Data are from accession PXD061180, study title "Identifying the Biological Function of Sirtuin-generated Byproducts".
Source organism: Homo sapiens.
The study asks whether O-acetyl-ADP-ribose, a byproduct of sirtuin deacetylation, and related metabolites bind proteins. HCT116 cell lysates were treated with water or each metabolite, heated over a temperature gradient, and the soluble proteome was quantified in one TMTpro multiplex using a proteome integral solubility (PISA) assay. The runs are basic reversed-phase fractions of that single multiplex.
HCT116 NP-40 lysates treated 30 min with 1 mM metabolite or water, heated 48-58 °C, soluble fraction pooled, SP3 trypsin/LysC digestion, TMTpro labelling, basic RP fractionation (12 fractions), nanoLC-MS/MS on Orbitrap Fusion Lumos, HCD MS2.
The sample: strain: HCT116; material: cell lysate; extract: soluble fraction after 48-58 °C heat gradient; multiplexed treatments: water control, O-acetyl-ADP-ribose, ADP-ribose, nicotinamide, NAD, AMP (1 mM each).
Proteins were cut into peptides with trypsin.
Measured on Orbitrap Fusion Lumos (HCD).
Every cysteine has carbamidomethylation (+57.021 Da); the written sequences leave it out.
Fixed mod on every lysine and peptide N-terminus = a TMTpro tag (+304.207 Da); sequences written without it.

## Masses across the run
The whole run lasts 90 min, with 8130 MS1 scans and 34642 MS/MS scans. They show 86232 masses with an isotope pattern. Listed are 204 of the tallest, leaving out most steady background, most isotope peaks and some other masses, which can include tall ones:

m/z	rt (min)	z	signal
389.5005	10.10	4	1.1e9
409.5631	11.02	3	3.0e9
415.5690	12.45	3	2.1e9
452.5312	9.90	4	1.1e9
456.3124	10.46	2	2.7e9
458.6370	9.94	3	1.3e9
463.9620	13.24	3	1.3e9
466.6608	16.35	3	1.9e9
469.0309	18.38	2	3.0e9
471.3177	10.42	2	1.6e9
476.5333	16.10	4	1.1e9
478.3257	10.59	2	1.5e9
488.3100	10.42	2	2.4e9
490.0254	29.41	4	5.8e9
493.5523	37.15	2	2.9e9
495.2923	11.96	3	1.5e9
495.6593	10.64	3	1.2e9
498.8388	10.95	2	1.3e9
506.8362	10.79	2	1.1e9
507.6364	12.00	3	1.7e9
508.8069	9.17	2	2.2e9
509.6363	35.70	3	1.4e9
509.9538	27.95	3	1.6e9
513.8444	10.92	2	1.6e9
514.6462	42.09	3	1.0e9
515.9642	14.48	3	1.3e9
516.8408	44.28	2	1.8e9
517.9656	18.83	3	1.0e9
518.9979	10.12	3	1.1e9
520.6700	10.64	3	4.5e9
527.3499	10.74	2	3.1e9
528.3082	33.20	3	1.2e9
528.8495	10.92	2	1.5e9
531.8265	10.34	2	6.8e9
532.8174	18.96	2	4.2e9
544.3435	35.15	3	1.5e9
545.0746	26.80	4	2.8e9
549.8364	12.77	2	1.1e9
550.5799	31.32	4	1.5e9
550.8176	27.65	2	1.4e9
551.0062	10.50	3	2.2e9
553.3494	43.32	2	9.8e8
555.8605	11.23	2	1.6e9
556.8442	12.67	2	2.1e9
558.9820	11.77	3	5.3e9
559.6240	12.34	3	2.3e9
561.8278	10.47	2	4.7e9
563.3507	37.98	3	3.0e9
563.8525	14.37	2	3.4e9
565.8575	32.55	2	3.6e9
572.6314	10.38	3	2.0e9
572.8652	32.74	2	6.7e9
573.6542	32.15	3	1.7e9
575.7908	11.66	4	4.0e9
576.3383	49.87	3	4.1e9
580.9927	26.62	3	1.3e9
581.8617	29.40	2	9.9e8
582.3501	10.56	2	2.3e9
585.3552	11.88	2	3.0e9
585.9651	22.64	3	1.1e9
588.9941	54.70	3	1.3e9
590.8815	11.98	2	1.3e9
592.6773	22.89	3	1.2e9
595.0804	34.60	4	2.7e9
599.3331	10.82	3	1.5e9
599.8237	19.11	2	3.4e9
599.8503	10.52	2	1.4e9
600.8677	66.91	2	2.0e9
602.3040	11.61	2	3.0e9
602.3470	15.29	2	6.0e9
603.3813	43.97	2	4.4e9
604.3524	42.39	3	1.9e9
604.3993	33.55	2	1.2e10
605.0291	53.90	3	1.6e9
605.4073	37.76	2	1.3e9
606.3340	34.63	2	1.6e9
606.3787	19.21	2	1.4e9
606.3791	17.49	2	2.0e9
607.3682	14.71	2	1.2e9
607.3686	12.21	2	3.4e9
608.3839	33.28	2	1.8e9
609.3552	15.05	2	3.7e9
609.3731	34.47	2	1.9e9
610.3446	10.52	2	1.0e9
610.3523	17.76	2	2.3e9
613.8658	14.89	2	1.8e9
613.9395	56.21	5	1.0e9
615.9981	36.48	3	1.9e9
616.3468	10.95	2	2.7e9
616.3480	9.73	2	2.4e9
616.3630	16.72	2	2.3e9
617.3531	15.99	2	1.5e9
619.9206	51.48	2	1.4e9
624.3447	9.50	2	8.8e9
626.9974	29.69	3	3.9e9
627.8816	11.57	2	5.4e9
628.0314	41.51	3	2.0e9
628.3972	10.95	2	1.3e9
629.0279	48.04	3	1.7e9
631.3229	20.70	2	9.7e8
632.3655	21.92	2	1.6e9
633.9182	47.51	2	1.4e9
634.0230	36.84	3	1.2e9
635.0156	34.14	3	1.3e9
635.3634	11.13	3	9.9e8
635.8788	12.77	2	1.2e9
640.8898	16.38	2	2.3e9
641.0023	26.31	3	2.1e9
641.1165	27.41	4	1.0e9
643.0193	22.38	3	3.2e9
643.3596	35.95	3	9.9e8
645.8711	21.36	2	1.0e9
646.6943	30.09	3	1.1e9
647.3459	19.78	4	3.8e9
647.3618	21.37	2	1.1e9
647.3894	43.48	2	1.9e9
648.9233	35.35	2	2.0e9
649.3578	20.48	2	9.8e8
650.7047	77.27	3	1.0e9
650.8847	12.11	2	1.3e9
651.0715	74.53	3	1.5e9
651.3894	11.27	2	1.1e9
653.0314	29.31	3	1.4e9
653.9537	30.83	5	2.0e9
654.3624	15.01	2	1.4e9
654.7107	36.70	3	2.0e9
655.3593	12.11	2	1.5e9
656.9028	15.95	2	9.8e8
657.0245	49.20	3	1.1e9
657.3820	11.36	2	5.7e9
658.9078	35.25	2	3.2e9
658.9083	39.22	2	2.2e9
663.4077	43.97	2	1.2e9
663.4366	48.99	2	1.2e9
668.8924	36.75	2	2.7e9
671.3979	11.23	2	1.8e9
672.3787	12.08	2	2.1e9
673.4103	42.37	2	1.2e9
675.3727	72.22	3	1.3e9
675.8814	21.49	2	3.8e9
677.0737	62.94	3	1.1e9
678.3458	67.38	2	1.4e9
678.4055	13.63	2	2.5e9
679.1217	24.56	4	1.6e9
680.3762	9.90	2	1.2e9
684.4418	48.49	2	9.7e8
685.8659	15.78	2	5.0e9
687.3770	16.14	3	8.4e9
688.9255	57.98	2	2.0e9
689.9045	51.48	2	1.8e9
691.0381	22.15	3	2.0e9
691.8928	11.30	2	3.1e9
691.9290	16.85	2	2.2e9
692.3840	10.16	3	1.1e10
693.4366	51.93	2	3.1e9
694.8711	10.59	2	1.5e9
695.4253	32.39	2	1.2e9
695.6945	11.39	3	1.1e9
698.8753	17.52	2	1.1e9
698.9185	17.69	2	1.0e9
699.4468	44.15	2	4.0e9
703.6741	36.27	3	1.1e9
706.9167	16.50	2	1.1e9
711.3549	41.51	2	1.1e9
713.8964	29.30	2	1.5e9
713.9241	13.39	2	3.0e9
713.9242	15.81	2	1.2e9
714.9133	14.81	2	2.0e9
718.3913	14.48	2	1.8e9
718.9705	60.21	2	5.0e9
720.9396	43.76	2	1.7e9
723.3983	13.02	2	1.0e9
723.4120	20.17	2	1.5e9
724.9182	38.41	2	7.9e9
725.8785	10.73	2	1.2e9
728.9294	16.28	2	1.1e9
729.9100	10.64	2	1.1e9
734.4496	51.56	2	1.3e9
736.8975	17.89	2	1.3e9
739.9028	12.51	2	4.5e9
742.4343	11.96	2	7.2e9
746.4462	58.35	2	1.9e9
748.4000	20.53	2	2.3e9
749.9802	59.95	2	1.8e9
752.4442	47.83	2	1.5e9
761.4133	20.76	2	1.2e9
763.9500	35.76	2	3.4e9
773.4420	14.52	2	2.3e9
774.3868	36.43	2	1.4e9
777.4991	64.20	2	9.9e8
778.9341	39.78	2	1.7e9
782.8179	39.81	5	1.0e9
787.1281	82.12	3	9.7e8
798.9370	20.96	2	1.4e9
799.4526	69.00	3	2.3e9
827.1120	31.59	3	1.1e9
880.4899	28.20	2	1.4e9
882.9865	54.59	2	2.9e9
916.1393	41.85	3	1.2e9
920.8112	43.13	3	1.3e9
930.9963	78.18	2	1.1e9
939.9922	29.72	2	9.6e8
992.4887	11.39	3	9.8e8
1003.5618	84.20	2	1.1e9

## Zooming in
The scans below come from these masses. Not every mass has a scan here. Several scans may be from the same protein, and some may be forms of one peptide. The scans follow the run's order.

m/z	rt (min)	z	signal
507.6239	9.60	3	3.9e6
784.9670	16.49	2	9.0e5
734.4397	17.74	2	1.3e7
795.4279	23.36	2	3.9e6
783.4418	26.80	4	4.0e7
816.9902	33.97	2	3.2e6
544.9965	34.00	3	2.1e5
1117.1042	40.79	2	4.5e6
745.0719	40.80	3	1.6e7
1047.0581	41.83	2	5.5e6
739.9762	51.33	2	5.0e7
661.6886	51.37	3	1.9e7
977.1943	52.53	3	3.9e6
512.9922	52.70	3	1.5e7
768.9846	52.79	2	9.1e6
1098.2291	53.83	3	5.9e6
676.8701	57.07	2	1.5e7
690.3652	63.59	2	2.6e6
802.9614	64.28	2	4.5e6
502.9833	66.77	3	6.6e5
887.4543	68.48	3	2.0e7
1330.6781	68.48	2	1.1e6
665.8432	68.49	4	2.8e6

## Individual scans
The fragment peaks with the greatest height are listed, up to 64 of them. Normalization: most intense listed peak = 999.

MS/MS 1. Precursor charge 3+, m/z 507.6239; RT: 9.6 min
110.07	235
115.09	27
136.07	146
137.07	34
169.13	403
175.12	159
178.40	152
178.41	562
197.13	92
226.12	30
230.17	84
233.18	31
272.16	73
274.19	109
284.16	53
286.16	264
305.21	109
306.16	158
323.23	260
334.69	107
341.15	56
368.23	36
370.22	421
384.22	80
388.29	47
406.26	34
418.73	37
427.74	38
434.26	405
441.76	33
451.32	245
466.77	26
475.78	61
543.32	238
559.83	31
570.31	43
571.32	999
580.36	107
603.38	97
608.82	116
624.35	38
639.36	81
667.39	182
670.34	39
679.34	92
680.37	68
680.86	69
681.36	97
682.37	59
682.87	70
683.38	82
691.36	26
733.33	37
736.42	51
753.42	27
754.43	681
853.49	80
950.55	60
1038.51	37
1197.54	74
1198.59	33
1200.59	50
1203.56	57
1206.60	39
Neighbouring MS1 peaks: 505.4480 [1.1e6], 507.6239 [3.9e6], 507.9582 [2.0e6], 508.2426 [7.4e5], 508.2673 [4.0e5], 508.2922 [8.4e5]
Peak identities: 451.32 -> y1 | 580.36 -> y2 | 667.39 -> y3 | 754.43 -> y4 | 853.49 -> y5 | 950.55 -> y6 | 475.78 -> y6^2 | 434.26 -> b1 | 571.32 -> b2 | 286.16 -> b2^2 | 334.69 -> b3^2 | 384.22 -> b4^2 | 427.74 -> b5^2 | 736.42 -> y4-18 | 466.77 -> y6-18^2 | 418.73 -> b5-18^2 | 406.26 -> a1 | 543.32 -> a2 | 169.13 -> internal PV-28 | 197.13 -> internal PV | 284.16 -> internal PVS | 110.07 -> immonium H | 305.21 -> whole tag
Plausible peptides: {"EHPVSSEK": "99%"}
From: G protein-regulated inducer of neurite outgrowth 1 (GPRIN1, Q7Z2K8)

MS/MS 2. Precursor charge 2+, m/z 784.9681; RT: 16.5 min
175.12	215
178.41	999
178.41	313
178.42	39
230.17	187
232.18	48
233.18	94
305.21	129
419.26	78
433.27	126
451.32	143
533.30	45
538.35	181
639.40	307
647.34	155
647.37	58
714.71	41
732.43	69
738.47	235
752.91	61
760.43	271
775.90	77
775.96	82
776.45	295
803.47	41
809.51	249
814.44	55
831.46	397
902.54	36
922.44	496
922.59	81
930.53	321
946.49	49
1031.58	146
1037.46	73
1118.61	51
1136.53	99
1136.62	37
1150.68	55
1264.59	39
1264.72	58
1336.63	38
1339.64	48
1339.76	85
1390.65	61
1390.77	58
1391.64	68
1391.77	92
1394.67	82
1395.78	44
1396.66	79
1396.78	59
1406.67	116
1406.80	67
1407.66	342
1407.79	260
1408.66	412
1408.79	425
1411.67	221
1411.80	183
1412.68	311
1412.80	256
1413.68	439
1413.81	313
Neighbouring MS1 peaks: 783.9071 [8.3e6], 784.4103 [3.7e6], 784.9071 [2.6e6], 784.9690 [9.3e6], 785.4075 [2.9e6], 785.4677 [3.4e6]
Peak identities: 451.32 -> y1 | 538.35 -> y2 | 639.40 -> y3 | 738.47 -> y4 | 809.51 -> y5 | 922.59 -> y6 | 1150.68 -> y8 | 419.26 -> b1 | 533.30 -> b2 | 647.34 -> b3 | 760.43 -> b4 | 831.46 -> b5 | 930.53 -> b6 | 1031.58 -> b7 | 1118.61 -> b8 | 814.44 -> b5-17 | 732.43 -> a4 | 803.47 -> a5 | 902.54 -> a6 | 775.96 -> precursor-18^2 | 776.45 -> precursor-17^2 | 305.21 -> whole tag
Plausible peptides: {"NNNLAVTSK": "99%"}
From: V-type proton ATPase subunit C 1 (ATP6V1C1, P21283)

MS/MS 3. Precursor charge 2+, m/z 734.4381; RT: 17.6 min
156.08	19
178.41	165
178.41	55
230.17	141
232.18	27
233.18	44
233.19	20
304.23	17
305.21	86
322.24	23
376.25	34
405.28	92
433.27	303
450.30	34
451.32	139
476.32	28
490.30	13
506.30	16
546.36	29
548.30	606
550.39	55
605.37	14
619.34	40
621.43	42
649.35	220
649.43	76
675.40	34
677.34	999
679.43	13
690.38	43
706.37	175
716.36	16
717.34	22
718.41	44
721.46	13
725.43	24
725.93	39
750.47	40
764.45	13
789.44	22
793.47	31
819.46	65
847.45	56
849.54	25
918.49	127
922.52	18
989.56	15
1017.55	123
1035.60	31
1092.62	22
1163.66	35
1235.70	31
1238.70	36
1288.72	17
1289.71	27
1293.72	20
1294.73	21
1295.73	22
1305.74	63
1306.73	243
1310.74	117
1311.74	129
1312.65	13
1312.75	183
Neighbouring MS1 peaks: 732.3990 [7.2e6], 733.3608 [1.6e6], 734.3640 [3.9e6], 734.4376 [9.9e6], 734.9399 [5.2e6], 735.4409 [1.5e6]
Peak identities: 451.32 -> y1 | 550.39 -> y2 | 679.43 -> y3 | 793.47 -> y4 | 922.52 -> y5 | 1035.60 -> y6 | 433.27 -> b1 | 546.36 -> b2 | 675.40 -> b3 | 789.44 -> b4 | 918.49 -> b5 | 1017.55 -> b6 | 405.28 -> a1 | 989.56 -> a6 | 725.43 -> precursor-18^2 | 725.93 -> precursor-17^2 | 305.21 -> whole tag
Plausible peptides: {"QLENEVK": "99%"}
From: Periplakin (PPL, O60437)

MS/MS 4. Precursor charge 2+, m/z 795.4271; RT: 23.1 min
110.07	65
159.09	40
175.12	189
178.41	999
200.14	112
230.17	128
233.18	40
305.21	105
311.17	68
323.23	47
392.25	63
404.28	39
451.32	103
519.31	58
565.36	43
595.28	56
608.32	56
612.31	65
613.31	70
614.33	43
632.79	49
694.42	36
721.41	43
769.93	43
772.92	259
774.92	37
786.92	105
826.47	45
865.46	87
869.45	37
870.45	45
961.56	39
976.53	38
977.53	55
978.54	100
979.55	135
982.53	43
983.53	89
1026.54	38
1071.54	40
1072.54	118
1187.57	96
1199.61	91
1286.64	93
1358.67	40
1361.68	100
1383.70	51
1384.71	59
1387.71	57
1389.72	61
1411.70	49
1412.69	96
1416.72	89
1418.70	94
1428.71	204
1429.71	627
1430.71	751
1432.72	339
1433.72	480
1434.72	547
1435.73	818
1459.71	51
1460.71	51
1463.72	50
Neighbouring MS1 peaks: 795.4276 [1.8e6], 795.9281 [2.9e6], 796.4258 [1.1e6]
Peak identities: 175.12 -> y1 | 612.31 -> y6 | 869.45 -> y9 | 982.53 -> y10 | 392.25 -> b1 | 608.32 -> b3 | 721.41 -> b4 | 865.46 -> b6 | 978.54 -> b7 | 595.28 -> y6-17 | 305.21 -> whole tag
Plausible peptides: {"SSELSGLPAGPDR": "80%", "none of these": "20%"}
From: Elongation factor Ts, mitochondrial (TSFM, P43897), if the peptide is right

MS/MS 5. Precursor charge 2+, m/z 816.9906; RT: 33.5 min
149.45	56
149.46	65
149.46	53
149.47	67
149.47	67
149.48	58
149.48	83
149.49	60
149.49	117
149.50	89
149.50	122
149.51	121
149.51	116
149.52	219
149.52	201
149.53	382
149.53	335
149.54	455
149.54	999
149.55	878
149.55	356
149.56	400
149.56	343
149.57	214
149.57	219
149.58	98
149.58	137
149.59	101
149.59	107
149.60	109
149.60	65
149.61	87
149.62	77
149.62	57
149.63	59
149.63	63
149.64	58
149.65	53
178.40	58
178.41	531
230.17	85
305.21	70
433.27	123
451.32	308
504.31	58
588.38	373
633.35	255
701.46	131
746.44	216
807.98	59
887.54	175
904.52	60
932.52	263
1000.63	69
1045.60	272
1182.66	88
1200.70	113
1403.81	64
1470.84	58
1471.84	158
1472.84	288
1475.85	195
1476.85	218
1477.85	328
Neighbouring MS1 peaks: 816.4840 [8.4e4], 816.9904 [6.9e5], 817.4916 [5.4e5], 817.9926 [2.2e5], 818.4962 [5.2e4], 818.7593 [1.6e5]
Peak identities: 451.32 -> y1 | 588.38 -> y2 | 701.46 -> y3 | 887.54 -> y4 | 1000.63 -> y5 | 1200.70 -> y7 | 433.27 -> b1 | 504.31 -> b2 | 633.35 -> b3 | 746.44 -> b4 | 932.52 -> b5 | 1045.60 -> b6 | 1182.66 -> b7 | 904.52 -> a5 | 807.98 -> precursor-18^2 | 305.21 -> whole tag
Plausible peptides: {"QAEIWLHK": "99%"}
From: Elongation factor Ts, mitochondrial (TSFM, P43897)

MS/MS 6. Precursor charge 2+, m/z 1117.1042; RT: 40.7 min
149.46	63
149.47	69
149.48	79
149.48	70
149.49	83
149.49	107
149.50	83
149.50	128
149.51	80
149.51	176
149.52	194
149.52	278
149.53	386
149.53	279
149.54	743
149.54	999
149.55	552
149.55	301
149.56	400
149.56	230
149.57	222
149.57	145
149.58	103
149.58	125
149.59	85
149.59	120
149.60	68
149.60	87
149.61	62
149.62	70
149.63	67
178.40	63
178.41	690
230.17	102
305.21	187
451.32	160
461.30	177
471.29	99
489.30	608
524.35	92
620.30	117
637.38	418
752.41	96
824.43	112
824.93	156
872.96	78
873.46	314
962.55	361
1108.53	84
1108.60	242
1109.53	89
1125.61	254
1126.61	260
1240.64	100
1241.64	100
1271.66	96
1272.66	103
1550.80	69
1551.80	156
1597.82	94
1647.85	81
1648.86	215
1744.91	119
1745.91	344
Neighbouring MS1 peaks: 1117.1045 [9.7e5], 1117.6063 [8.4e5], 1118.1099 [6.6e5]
Peak identities: 451.32 -> y1 | 637.38 -> y3 | 752.41 -> y4 | 962.55 -> y6 | 1125.61 -> y7 | 1240.64 -> y8 | 1550.80 -> y11 | 1647.85 -> y12 | 824.43 -> y12^2 | 1744.91 -> y13 | 872.96 -> y13^2 | 489.30 -> b2 | 1108.60 -> b8 | 1271.66 -> b9 | 471.29 -> b2-18 | 461.30 -> a2 | 620.30 -> internal PPPNVD | 305.21 -> whole tag | 824.93 -> y12^2 isotope | 1126.61 -> y7 isotope | 1241.64 -> y8 isotope | 1272.66 -> b9 isotope
Plausible peptides: {"PSPPPNVDYPLDGEK": "99%"}
From: Actin-related protein 10 (ACTR10, Q9NZ32)

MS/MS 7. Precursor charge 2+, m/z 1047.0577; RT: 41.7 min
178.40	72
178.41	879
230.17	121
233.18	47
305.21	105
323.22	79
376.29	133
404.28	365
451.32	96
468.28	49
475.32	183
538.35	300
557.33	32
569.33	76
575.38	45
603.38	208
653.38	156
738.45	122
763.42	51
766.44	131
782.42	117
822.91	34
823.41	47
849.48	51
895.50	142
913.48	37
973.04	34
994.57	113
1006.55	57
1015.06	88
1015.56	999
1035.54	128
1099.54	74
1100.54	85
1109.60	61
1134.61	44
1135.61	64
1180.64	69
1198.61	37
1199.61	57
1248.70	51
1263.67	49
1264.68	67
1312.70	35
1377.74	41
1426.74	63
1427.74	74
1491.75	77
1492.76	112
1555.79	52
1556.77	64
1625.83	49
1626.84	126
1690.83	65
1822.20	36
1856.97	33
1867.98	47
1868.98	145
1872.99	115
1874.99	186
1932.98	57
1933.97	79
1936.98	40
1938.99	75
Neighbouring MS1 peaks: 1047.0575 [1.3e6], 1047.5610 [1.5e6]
Peak identities: 451.32 -> y1 | 538.35 -> y2 | 653.38 -> y3 | 782.42 -> y4 | 895.50 -> y5 | 994.57 -> y6 | 1109.60 -> y7 | 1180.64 -> y8 | 404.28 -> b1 | 475.32 -> b2 | 603.38 -> b3 | 766.44 -> b4 | 913.48 -> b5 | 1099.54 -> b7 | 1198.61 -> b8 | 1263.67 -> y9-64 | 1426.74 -> y10-64 | 1625.83 -> y12-64 | 849.48 -> b5-64 | 1035.54 -> b7-64 | 1134.61 -> b8-64 | 376.29 -> a1 | 575.38 -> a3 | 738.45 -> a4 | 1015.06 -> precursor-64^2 | 305.21 -> whole tag | 1100.54 -> b7 isotope | 1264.68 -> y9-64 isotope | 1427.74 -> y10-64 isotope
Plausible peptides: {"VAQYM[Oxidation]ADVLEDSK": "99%"}
From: V-type proton ATPase subunit C 1 (ATP6V1C1, P21283)

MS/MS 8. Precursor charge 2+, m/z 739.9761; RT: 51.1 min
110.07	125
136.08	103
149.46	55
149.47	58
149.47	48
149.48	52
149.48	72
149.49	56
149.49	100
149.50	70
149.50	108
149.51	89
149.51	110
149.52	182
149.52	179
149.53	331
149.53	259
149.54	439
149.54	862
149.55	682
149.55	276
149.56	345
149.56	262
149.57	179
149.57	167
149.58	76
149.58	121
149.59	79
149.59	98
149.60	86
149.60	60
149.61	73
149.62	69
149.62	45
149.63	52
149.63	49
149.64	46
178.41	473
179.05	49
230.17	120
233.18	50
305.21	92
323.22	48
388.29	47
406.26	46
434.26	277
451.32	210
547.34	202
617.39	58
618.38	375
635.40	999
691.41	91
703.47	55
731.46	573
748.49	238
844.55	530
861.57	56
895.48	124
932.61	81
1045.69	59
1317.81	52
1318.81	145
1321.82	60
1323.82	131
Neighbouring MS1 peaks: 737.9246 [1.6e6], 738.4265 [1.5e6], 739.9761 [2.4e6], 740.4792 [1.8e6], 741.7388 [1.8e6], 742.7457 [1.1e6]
Peak identities: 451.32 -> y1 | 635.40 -> y3 | 748.49 -> y4 | 861.57 -> y5 | 932.61 -> y6 | 1045.69 -> y7 | 434.26 -> b1 | 547.34 -> b2 | 618.38 -> b3 | 731.46 -> b4 | 844.55 -> b5 | 617.39 -> y3-18 | 406.26 -> a1 | 703.47 -> a4 | 305.21 -> whole tag
Plausible peptides: {"EIAIIPSK": "99%"}
From: Small ribosomal subunit protein eS17 (RPS17, P08708)

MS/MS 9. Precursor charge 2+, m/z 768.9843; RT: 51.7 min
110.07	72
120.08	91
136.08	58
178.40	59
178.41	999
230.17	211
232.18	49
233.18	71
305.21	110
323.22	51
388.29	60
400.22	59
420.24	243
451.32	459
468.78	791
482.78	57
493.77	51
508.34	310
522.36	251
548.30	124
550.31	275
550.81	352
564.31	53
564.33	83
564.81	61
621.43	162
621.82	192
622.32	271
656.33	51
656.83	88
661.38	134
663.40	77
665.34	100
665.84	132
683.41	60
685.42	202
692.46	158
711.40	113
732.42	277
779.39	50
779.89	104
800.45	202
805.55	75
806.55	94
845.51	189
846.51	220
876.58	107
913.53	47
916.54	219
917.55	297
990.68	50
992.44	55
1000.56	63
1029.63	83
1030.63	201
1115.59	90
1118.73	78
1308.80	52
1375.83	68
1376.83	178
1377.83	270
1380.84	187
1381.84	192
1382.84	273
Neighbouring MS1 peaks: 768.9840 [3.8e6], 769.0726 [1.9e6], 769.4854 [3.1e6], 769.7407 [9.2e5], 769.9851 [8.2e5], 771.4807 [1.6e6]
Peak identities: 451.32 -> y1 | 508.34 -> y2 | 621.43 -> y3 | 692.46 -> y4 | 805.55 -> y5 | 876.58 -> y6 | 420.24 -> b1 | 548.30 -> b2 | 661.38 -> b3 | 732.42 -> b4 | 845.51 -> b5 | 916.54 -> b6 | 1029.63 -> b7 | 305.21 -> whole tag
Plausible peptides: {"DQLALAIGK": "99%"}
From: Elongation factor Ts, mitochondrial (TSFM, P43897)

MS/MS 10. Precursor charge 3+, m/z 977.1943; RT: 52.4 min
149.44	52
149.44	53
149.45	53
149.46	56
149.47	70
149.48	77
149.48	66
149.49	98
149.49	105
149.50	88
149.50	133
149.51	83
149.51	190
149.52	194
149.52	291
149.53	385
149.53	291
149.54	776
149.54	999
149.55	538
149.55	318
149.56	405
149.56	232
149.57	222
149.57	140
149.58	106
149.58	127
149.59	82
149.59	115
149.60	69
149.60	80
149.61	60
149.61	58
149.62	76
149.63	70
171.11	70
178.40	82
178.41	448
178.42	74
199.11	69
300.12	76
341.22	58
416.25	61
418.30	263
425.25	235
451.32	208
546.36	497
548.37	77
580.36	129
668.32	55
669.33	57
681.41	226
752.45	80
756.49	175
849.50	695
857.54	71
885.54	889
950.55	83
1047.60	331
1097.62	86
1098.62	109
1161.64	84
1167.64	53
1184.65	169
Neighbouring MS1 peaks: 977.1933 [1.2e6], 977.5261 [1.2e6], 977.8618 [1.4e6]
Peak identities: 451.32 -> y1 | 580.36 -> y2 | 681.41 -> y3 | 752.45 -> y4 | 849.50 -> y5 | 425.25 -> y5^2 | 950.55 -> y6 | 1047.60 -> y7 | 1161.64 -> y8 | 418.30 -> b1 | 546.36 -> b2 | 756.49 -> b4 | 885.54 -> b5 | 1097.62 -> b7 | 1184.65 -> b8 | 416.25 -> y5-18^2 | 857.54 -> a5 | 300.12 -> internal PDS | 1098.62 -> b7 isotope
Plausible peptides: {"IQPLEPDSPTGLSENPTPATEK": "99%"}
From: Zinc finger and BTB domain-containing protein 21 (ZBTB21, Q9ULJ3)

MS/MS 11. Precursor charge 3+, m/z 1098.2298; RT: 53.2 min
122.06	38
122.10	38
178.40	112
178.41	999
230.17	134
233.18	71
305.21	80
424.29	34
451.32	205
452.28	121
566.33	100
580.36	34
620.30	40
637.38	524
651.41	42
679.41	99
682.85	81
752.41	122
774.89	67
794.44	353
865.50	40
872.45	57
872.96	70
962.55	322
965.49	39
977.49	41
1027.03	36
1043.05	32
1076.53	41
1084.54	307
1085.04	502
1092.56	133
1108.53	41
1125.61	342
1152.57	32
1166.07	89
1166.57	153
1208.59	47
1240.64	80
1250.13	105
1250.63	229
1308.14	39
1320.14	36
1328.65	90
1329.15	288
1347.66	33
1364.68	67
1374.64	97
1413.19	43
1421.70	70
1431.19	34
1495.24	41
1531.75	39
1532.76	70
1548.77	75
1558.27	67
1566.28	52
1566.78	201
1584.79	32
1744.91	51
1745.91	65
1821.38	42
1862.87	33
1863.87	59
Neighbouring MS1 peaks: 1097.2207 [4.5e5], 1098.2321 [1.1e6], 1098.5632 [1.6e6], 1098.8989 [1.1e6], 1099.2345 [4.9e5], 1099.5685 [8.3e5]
Against scan 6, this peptide measures about 1059.47 Da heavier. Recurring here: scan 6's y1, y3, y4, y6, y7, y8, y13 and y13^2. Shifted by that mass: that scan's b2 to 1548.77 (b11 here).
Peak identities: 451.32 -> y1 | 580.36 -> y2 | 637.38 -> y3 | 752.41 -> y4 | 865.50 -> y5 | 962.55 -> y6 | 1125.61 -> y7 | 1240.64 -> y8 | 1744.91 -> y13 | 872.96 -> y13^2 | 1043.05 -> y16^2 | 1250.13 -> y20^2 | 452.28 -> b1 | 566.33 -> b2 | 679.41 -> b3 | 794.44 -> b4 | 965.49 -> b6 | 1208.59 -> b8 | 1364.68 -> b9 | 682.85 -> b9^2 | 1548.77 -> b11 | 774.89 -> b11^2 | 977.49 -> b15^2 | 1027.03 -> b16^2 | 1084.54 -> b17^2 | 1166.07 -> b18^2 | 1328.65 -> b21^2 | 1347.66 -> b9-17 | 1531.75 -> b11-17 | 1320.14 -> b21-17^2 | 424.29 -> a1 | 651.41 -> a3 | 1092.56 -> precursor-17^3 | 620.30 -> internal PPPNVD | 305.21 -> whole tag | 1085.04 -> b17^2 isotope | 1166.57 -> b18^2 isotope | 1250.63 -> y20^2 isotope | 1532.76 -> b11-17 isotope | 1745.91 -> y13 isotope
Plausible peptides: {"FNIDGNNERPSPPPNVDYPLDGEK": "99%"}
From: Actin-related protein 10 (ACTR10, Q9NZ32)

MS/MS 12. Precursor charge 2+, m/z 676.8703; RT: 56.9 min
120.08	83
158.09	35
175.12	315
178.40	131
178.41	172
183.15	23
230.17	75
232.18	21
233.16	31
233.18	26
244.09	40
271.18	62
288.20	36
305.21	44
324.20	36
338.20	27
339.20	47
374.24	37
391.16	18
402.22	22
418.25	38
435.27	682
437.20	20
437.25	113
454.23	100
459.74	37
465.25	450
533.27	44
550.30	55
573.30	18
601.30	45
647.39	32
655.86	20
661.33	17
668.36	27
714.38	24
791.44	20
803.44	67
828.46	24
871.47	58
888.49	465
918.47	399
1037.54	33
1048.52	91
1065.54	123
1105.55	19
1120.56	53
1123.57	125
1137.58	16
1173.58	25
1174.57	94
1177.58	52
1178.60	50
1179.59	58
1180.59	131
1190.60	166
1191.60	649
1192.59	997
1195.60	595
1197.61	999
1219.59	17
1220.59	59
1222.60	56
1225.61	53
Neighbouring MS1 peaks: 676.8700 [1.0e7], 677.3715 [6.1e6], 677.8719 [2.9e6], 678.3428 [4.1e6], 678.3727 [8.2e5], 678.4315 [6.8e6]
Peak identities: 175.12 -> y1 | 288.20 -> y2 | 435.27 -> y3 | 550.30 -> y4 | 791.44 -> y6 | 888.49 -> y7 | 465.25 -> b1 | 803.44 -> b4 | 918.47 -> b5 | 1065.54 -> b6 | 158.09 -> y1-17 | 271.18 -> y2-17 | 418.25 -> y3-17 | 533.27 -> y4-17 | 661.33 -> y5-17 | 871.47 -> y7-17 | 437.25 -> a1 | 647.39 -> a3 | 1037.54 -> a6 | 668.36 -> precursor-17^2 | 339.20 -> internal PLQ | 391.16 -> internal QDF | 454.23 -> internal PLQD | 601.30 -> internal PLQDF | 714.38 -> internal PLQDFL | 120.08 -> immonium F | 305.21 -> whole tag
Plausible peptides: {"CPLQDFLR": "99%"}
From: Lysosomal acid phosphatase (ACP2, P11117)

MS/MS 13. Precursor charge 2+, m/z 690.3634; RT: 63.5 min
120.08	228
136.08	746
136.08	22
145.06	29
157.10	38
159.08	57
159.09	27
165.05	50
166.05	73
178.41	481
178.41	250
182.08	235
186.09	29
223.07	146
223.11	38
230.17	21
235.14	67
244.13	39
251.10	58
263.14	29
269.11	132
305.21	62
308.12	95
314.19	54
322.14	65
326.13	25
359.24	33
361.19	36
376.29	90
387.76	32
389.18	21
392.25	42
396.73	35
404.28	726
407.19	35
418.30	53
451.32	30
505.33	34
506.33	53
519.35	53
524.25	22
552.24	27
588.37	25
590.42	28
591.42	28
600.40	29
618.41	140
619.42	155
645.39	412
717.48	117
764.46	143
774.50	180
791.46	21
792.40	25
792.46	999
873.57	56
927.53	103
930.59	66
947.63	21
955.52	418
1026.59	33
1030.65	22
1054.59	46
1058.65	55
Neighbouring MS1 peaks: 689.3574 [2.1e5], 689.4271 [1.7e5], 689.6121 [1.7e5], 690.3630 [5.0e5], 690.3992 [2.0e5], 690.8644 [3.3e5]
Peak identities: 182.08 -> y1 | 269.11 -> y2 | 326.13 -> y3 | 404.28 -> b1 | 588.37 -> b3 | 645.39 -> b4 | 792.46 -> b5 | 955.52 -> b6 | 1054.59 -> b7 | 251.10 -> y2-18 | 308.12 -> y3-18 | 407.19 -> y4-18 | 376.29 -> a1 | 764.46 -> a5 | 927.53 -> a6 | 1026.59 -> a7 | 145.06 -> internal SG | 157.10 -> internal VG | 235.14 -> internal YV-28 | 244.13 -> internal VGS | 263.14 -> internal YV | 389.18 -> internal PSGF | 552.24 -> internal PSGFY | 120.08 -> immonium F | 136.08 -> immonium Y | 305.21 -> whole tag
Plausible peptides: {"VPSGFYVGSY": "99%"}
From: Elongation factor Ts, mitochondrial (TSFM, P43897)

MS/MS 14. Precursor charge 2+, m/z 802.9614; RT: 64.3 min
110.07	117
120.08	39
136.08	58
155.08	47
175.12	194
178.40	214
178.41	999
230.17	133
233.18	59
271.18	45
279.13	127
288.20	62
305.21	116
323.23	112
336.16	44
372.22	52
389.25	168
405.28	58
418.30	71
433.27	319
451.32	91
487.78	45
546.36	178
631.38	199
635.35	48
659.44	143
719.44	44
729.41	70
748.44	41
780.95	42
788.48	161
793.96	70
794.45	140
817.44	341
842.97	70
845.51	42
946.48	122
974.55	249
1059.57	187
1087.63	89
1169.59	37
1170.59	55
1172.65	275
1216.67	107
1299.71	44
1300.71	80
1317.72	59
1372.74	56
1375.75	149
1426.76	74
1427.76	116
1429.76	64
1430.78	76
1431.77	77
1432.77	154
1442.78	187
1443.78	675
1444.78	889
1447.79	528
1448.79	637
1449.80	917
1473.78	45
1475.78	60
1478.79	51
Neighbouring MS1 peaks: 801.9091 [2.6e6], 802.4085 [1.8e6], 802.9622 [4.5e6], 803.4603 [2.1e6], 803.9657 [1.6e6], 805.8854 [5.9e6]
Peak identities: 175.12 -> y1 | 288.20 -> y2 | 389.25 -> y3 | 631.38 -> y5 | 817.44 -> y7 | 946.48 -> y8 | 1059.57 -> y9 | 1172.65 -> y10 | 433.27 -> b1 | 546.36 -> b2 | 659.44 -> b3 | 788.48 -> b4 | 845.51 -> b5 | 974.55 -> b6 | 1087.63 -> b7 | 1216.67 -> b8 | 1317.72 -> b9 | 271.18 -> y2-17 | 372.22 -> y3-17 | 1299.71 -> b9-18 | 405.28 -> a1 | 793.96 -> precursor-18^2 | 794.45 -> precursor-17^2 | 305.21 -> whole tag
Plausible peptides: {"QLLEGELETLR": "99%"}
From: Periplakin (PPL, O60437)

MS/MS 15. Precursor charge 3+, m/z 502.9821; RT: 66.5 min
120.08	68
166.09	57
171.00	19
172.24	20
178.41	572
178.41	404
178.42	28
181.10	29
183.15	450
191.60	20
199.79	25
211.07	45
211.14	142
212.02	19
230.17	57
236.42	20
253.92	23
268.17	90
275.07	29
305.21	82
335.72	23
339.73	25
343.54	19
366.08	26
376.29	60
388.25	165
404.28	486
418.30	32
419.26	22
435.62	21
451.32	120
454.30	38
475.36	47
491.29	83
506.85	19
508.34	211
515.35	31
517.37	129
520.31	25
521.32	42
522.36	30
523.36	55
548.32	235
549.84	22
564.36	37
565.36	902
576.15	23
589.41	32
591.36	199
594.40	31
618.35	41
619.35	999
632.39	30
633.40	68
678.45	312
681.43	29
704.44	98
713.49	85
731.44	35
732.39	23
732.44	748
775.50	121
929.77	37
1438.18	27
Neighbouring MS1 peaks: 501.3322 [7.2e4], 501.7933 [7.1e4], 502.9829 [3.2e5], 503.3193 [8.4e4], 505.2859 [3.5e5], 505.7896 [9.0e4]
Peak identities: 451.32 -> y1 | 508.34 -> y2 | 565.36 -> y3 | 678.45 -> y4 | 339.73 -> y4^2 | 775.50 -> y5 | 388.25 -> y5^2 | 491.29 -> b1 | 548.32 -> b2 | 619.35 -> b3 | 732.44 -> b4 | 591.36 -> a3 | 704.44 -> a4 | 183.15 -> internal LP-28 | 211.14 -> internal LP | 268.17 -> internal PLG | 305.21 -> whole tag
Plausible peptides: {"WGALPLGGK": "99%"}
From: Actin-related protein 10 (ACTR10, Q9NZ32)

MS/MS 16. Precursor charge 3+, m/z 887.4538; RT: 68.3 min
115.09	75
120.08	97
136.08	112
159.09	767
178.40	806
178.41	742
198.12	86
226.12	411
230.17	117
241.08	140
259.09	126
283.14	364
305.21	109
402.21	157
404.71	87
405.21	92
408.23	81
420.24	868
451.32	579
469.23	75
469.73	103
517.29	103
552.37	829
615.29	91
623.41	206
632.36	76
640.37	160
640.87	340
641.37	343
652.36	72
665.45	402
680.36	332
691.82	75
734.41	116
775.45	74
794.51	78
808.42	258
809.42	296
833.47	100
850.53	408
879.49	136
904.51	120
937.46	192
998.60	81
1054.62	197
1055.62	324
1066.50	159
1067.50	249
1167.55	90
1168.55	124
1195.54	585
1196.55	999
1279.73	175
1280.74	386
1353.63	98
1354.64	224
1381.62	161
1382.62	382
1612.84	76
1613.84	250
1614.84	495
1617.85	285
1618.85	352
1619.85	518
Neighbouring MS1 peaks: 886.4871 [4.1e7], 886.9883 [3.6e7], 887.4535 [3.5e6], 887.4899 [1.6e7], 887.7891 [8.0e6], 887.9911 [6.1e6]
Peak identities: 451.32 -> y1 | 552.37 -> y2 | 665.45 -> y3 | 850.53 -> y5 | 1054.62 -> y7 | 1279.73 -> y9 | 640.37 -> y9^2 | 420.24 -> b1 | 517.29 -> b2 | 680.36 -> b3 | 808.42 -> b4 | 937.46 -> b5 | 1066.50 -> b6 | 1195.54 -> b7 | 1381.62 -> b8 | 652.36 -> a3 | 1167.55 -> a7 | 1353.63 -> a8 | 283.14 -> internal PQG | 615.29 -> internal PQGFGQ | 120.08 -> immonium F | 136.08 -> immonium Y | 159.09 -> immonium W | 305.21 -> whole tag | 1168.55 -> a7 isotope
Plausible peptides: {"DPYQEEEWPQGFGQLTK": "99%"}
From: Lysosomal acid phosphatase (ACP2, P11117)

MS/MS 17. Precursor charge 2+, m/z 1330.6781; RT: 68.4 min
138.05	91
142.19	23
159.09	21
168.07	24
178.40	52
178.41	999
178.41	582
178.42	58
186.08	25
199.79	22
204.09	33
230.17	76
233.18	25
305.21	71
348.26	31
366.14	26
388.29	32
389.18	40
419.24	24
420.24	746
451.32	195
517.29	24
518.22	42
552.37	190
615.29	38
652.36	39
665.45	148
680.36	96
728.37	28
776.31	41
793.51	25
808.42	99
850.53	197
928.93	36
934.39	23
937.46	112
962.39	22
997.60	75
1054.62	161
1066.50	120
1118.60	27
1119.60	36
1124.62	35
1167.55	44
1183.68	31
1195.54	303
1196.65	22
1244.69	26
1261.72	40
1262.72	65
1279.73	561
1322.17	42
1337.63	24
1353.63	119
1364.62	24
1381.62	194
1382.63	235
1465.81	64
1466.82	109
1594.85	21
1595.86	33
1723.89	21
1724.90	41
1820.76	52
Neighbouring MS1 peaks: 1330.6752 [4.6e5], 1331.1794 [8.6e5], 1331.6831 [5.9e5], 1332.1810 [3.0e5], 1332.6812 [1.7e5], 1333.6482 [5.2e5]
The same neutral mass as scan 16, at another charge and at about the same time. Recurring here: scan 16's b7, b8, y1, y2, y3, y5, y7 and y9.
Peak identities: 451.32 -> y1 | 552.37 -> y2 | 665.45 -> y3 | 793.51 -> y4 | 850.53 -> y5 | 997.60 -> y6 | 1054.62 -> y7 | 1279.73 -> y9 | 1465.81 -> y10 | 1594.85 -> y11 | 1723.89 -> y12 | 420.24 -> b1 | 517.29 -> b2 | 680.36 -> b3 | 808.42 -> b4 | 937.46 -> b5 | 1066.50 -> b6 | 1195.54 -> b7 | 1381.62 -> b8 | 1261.72 -> y9-18 | 1262.72 -> y9-17 | 652.36 -> a3 | 1167.55 -> a7 | 1353.63 -> a8 | 1322.17 -> precursor-17^2 | 389.18 -> internal PYQ | 518.22 -> internal PYQE | 615.29 -> internal PQGFGQ | 776.31 -> internal PYQEEE | 159.09 -> immonium W | 305.21 -> whole tag | 1382.63 -> b8 isotope | 1466.82 -> y10 isotope | 1595.86 -> y11 isotope | 1724.90 -> y12 isotope
Plausible peptides: {"DPYQEEEWPQGFGQLTK": "99%"}
From: Lysosomal acid phosphatase (ACP2, P11117)

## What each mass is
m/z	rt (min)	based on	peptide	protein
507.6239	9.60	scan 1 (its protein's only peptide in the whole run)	EHPVSSEK	GPRIN1 (rests on one peptide)
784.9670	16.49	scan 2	NNNLAVTSK	ATP6V1C1
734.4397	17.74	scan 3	QLENEVK	PPL
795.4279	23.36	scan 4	SSELSGLPAGPDR (uncertain)	TSFM, if the peptide is right
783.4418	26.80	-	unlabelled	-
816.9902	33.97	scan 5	QAEIWLHK	TSFM
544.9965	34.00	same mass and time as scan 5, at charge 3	QAEIWLHK	TSFM
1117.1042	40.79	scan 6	PSPPPNVDYPLDGEK	ACTR10
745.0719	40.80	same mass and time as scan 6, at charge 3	PSPPPNVDYPLDGEK	ACTR10
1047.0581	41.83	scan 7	VAQYM[Oxidation]ADVLEDSK	ATP6V1C1
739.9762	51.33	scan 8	EIAIIPSK	RPS17
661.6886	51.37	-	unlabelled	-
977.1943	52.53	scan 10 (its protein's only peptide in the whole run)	IQPLEPDSPTGLSENPTPATEK	ZBTB21 (rests on one peptide)
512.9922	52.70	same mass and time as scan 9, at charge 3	DQLALAIGK	TSFM
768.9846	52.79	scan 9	DQLALAIGK	TSFM
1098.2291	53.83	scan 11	FNIDGNNERPSPPPNVDYPLDGEK	ACTR10
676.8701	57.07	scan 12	CPLQDFLR	ACP2
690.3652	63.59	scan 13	VPSGFYVGSY	TSFM
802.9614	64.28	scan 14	QLLEGELETLR	PPL
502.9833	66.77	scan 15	WGALPLGGK	ACTR10
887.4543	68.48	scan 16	DPYQEEEWPQGFGQLTK	ACP2
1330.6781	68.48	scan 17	DPYQEEEWPQGFGQLTK	ACP2
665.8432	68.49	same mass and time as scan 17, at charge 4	DPYQEEEWPQGFGQLTK	ACP2

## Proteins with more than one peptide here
- Scans 2 and 7: 2 peptides of V-type proton ATPase subunit C 1 (ATP6V1C1, P21283). These scans cover residues 29-37 and 72-84 of its 382 residues.
- Scans 3 and 14: 2 peptides of Periplakin (PPL, O60437). These scans cover residues 908-914 and 1474-1484 of its 1756 residues.
- Scans 5, 9 and 13: 3 peptides of Elongation factor Ts, mitochondrial (TSFM, P43897). These scans cover residues 77-84, 184-192 and 207-216 of its 325 residues. Scan 4 may belong here too.
- Scans 6, 11 and 15: 3 peptides of Actin-related protein 10 (ACTR10, Q9NZ32). These scans cover residues 161-169 and 231-254 of its 417 residues.
- Scans 12, 16 and 17: 2 peptides of Lysosomal acid phosphatase (ACP2, P11117). These scans cover residues 54-70 and 349-356 of its 423 residues.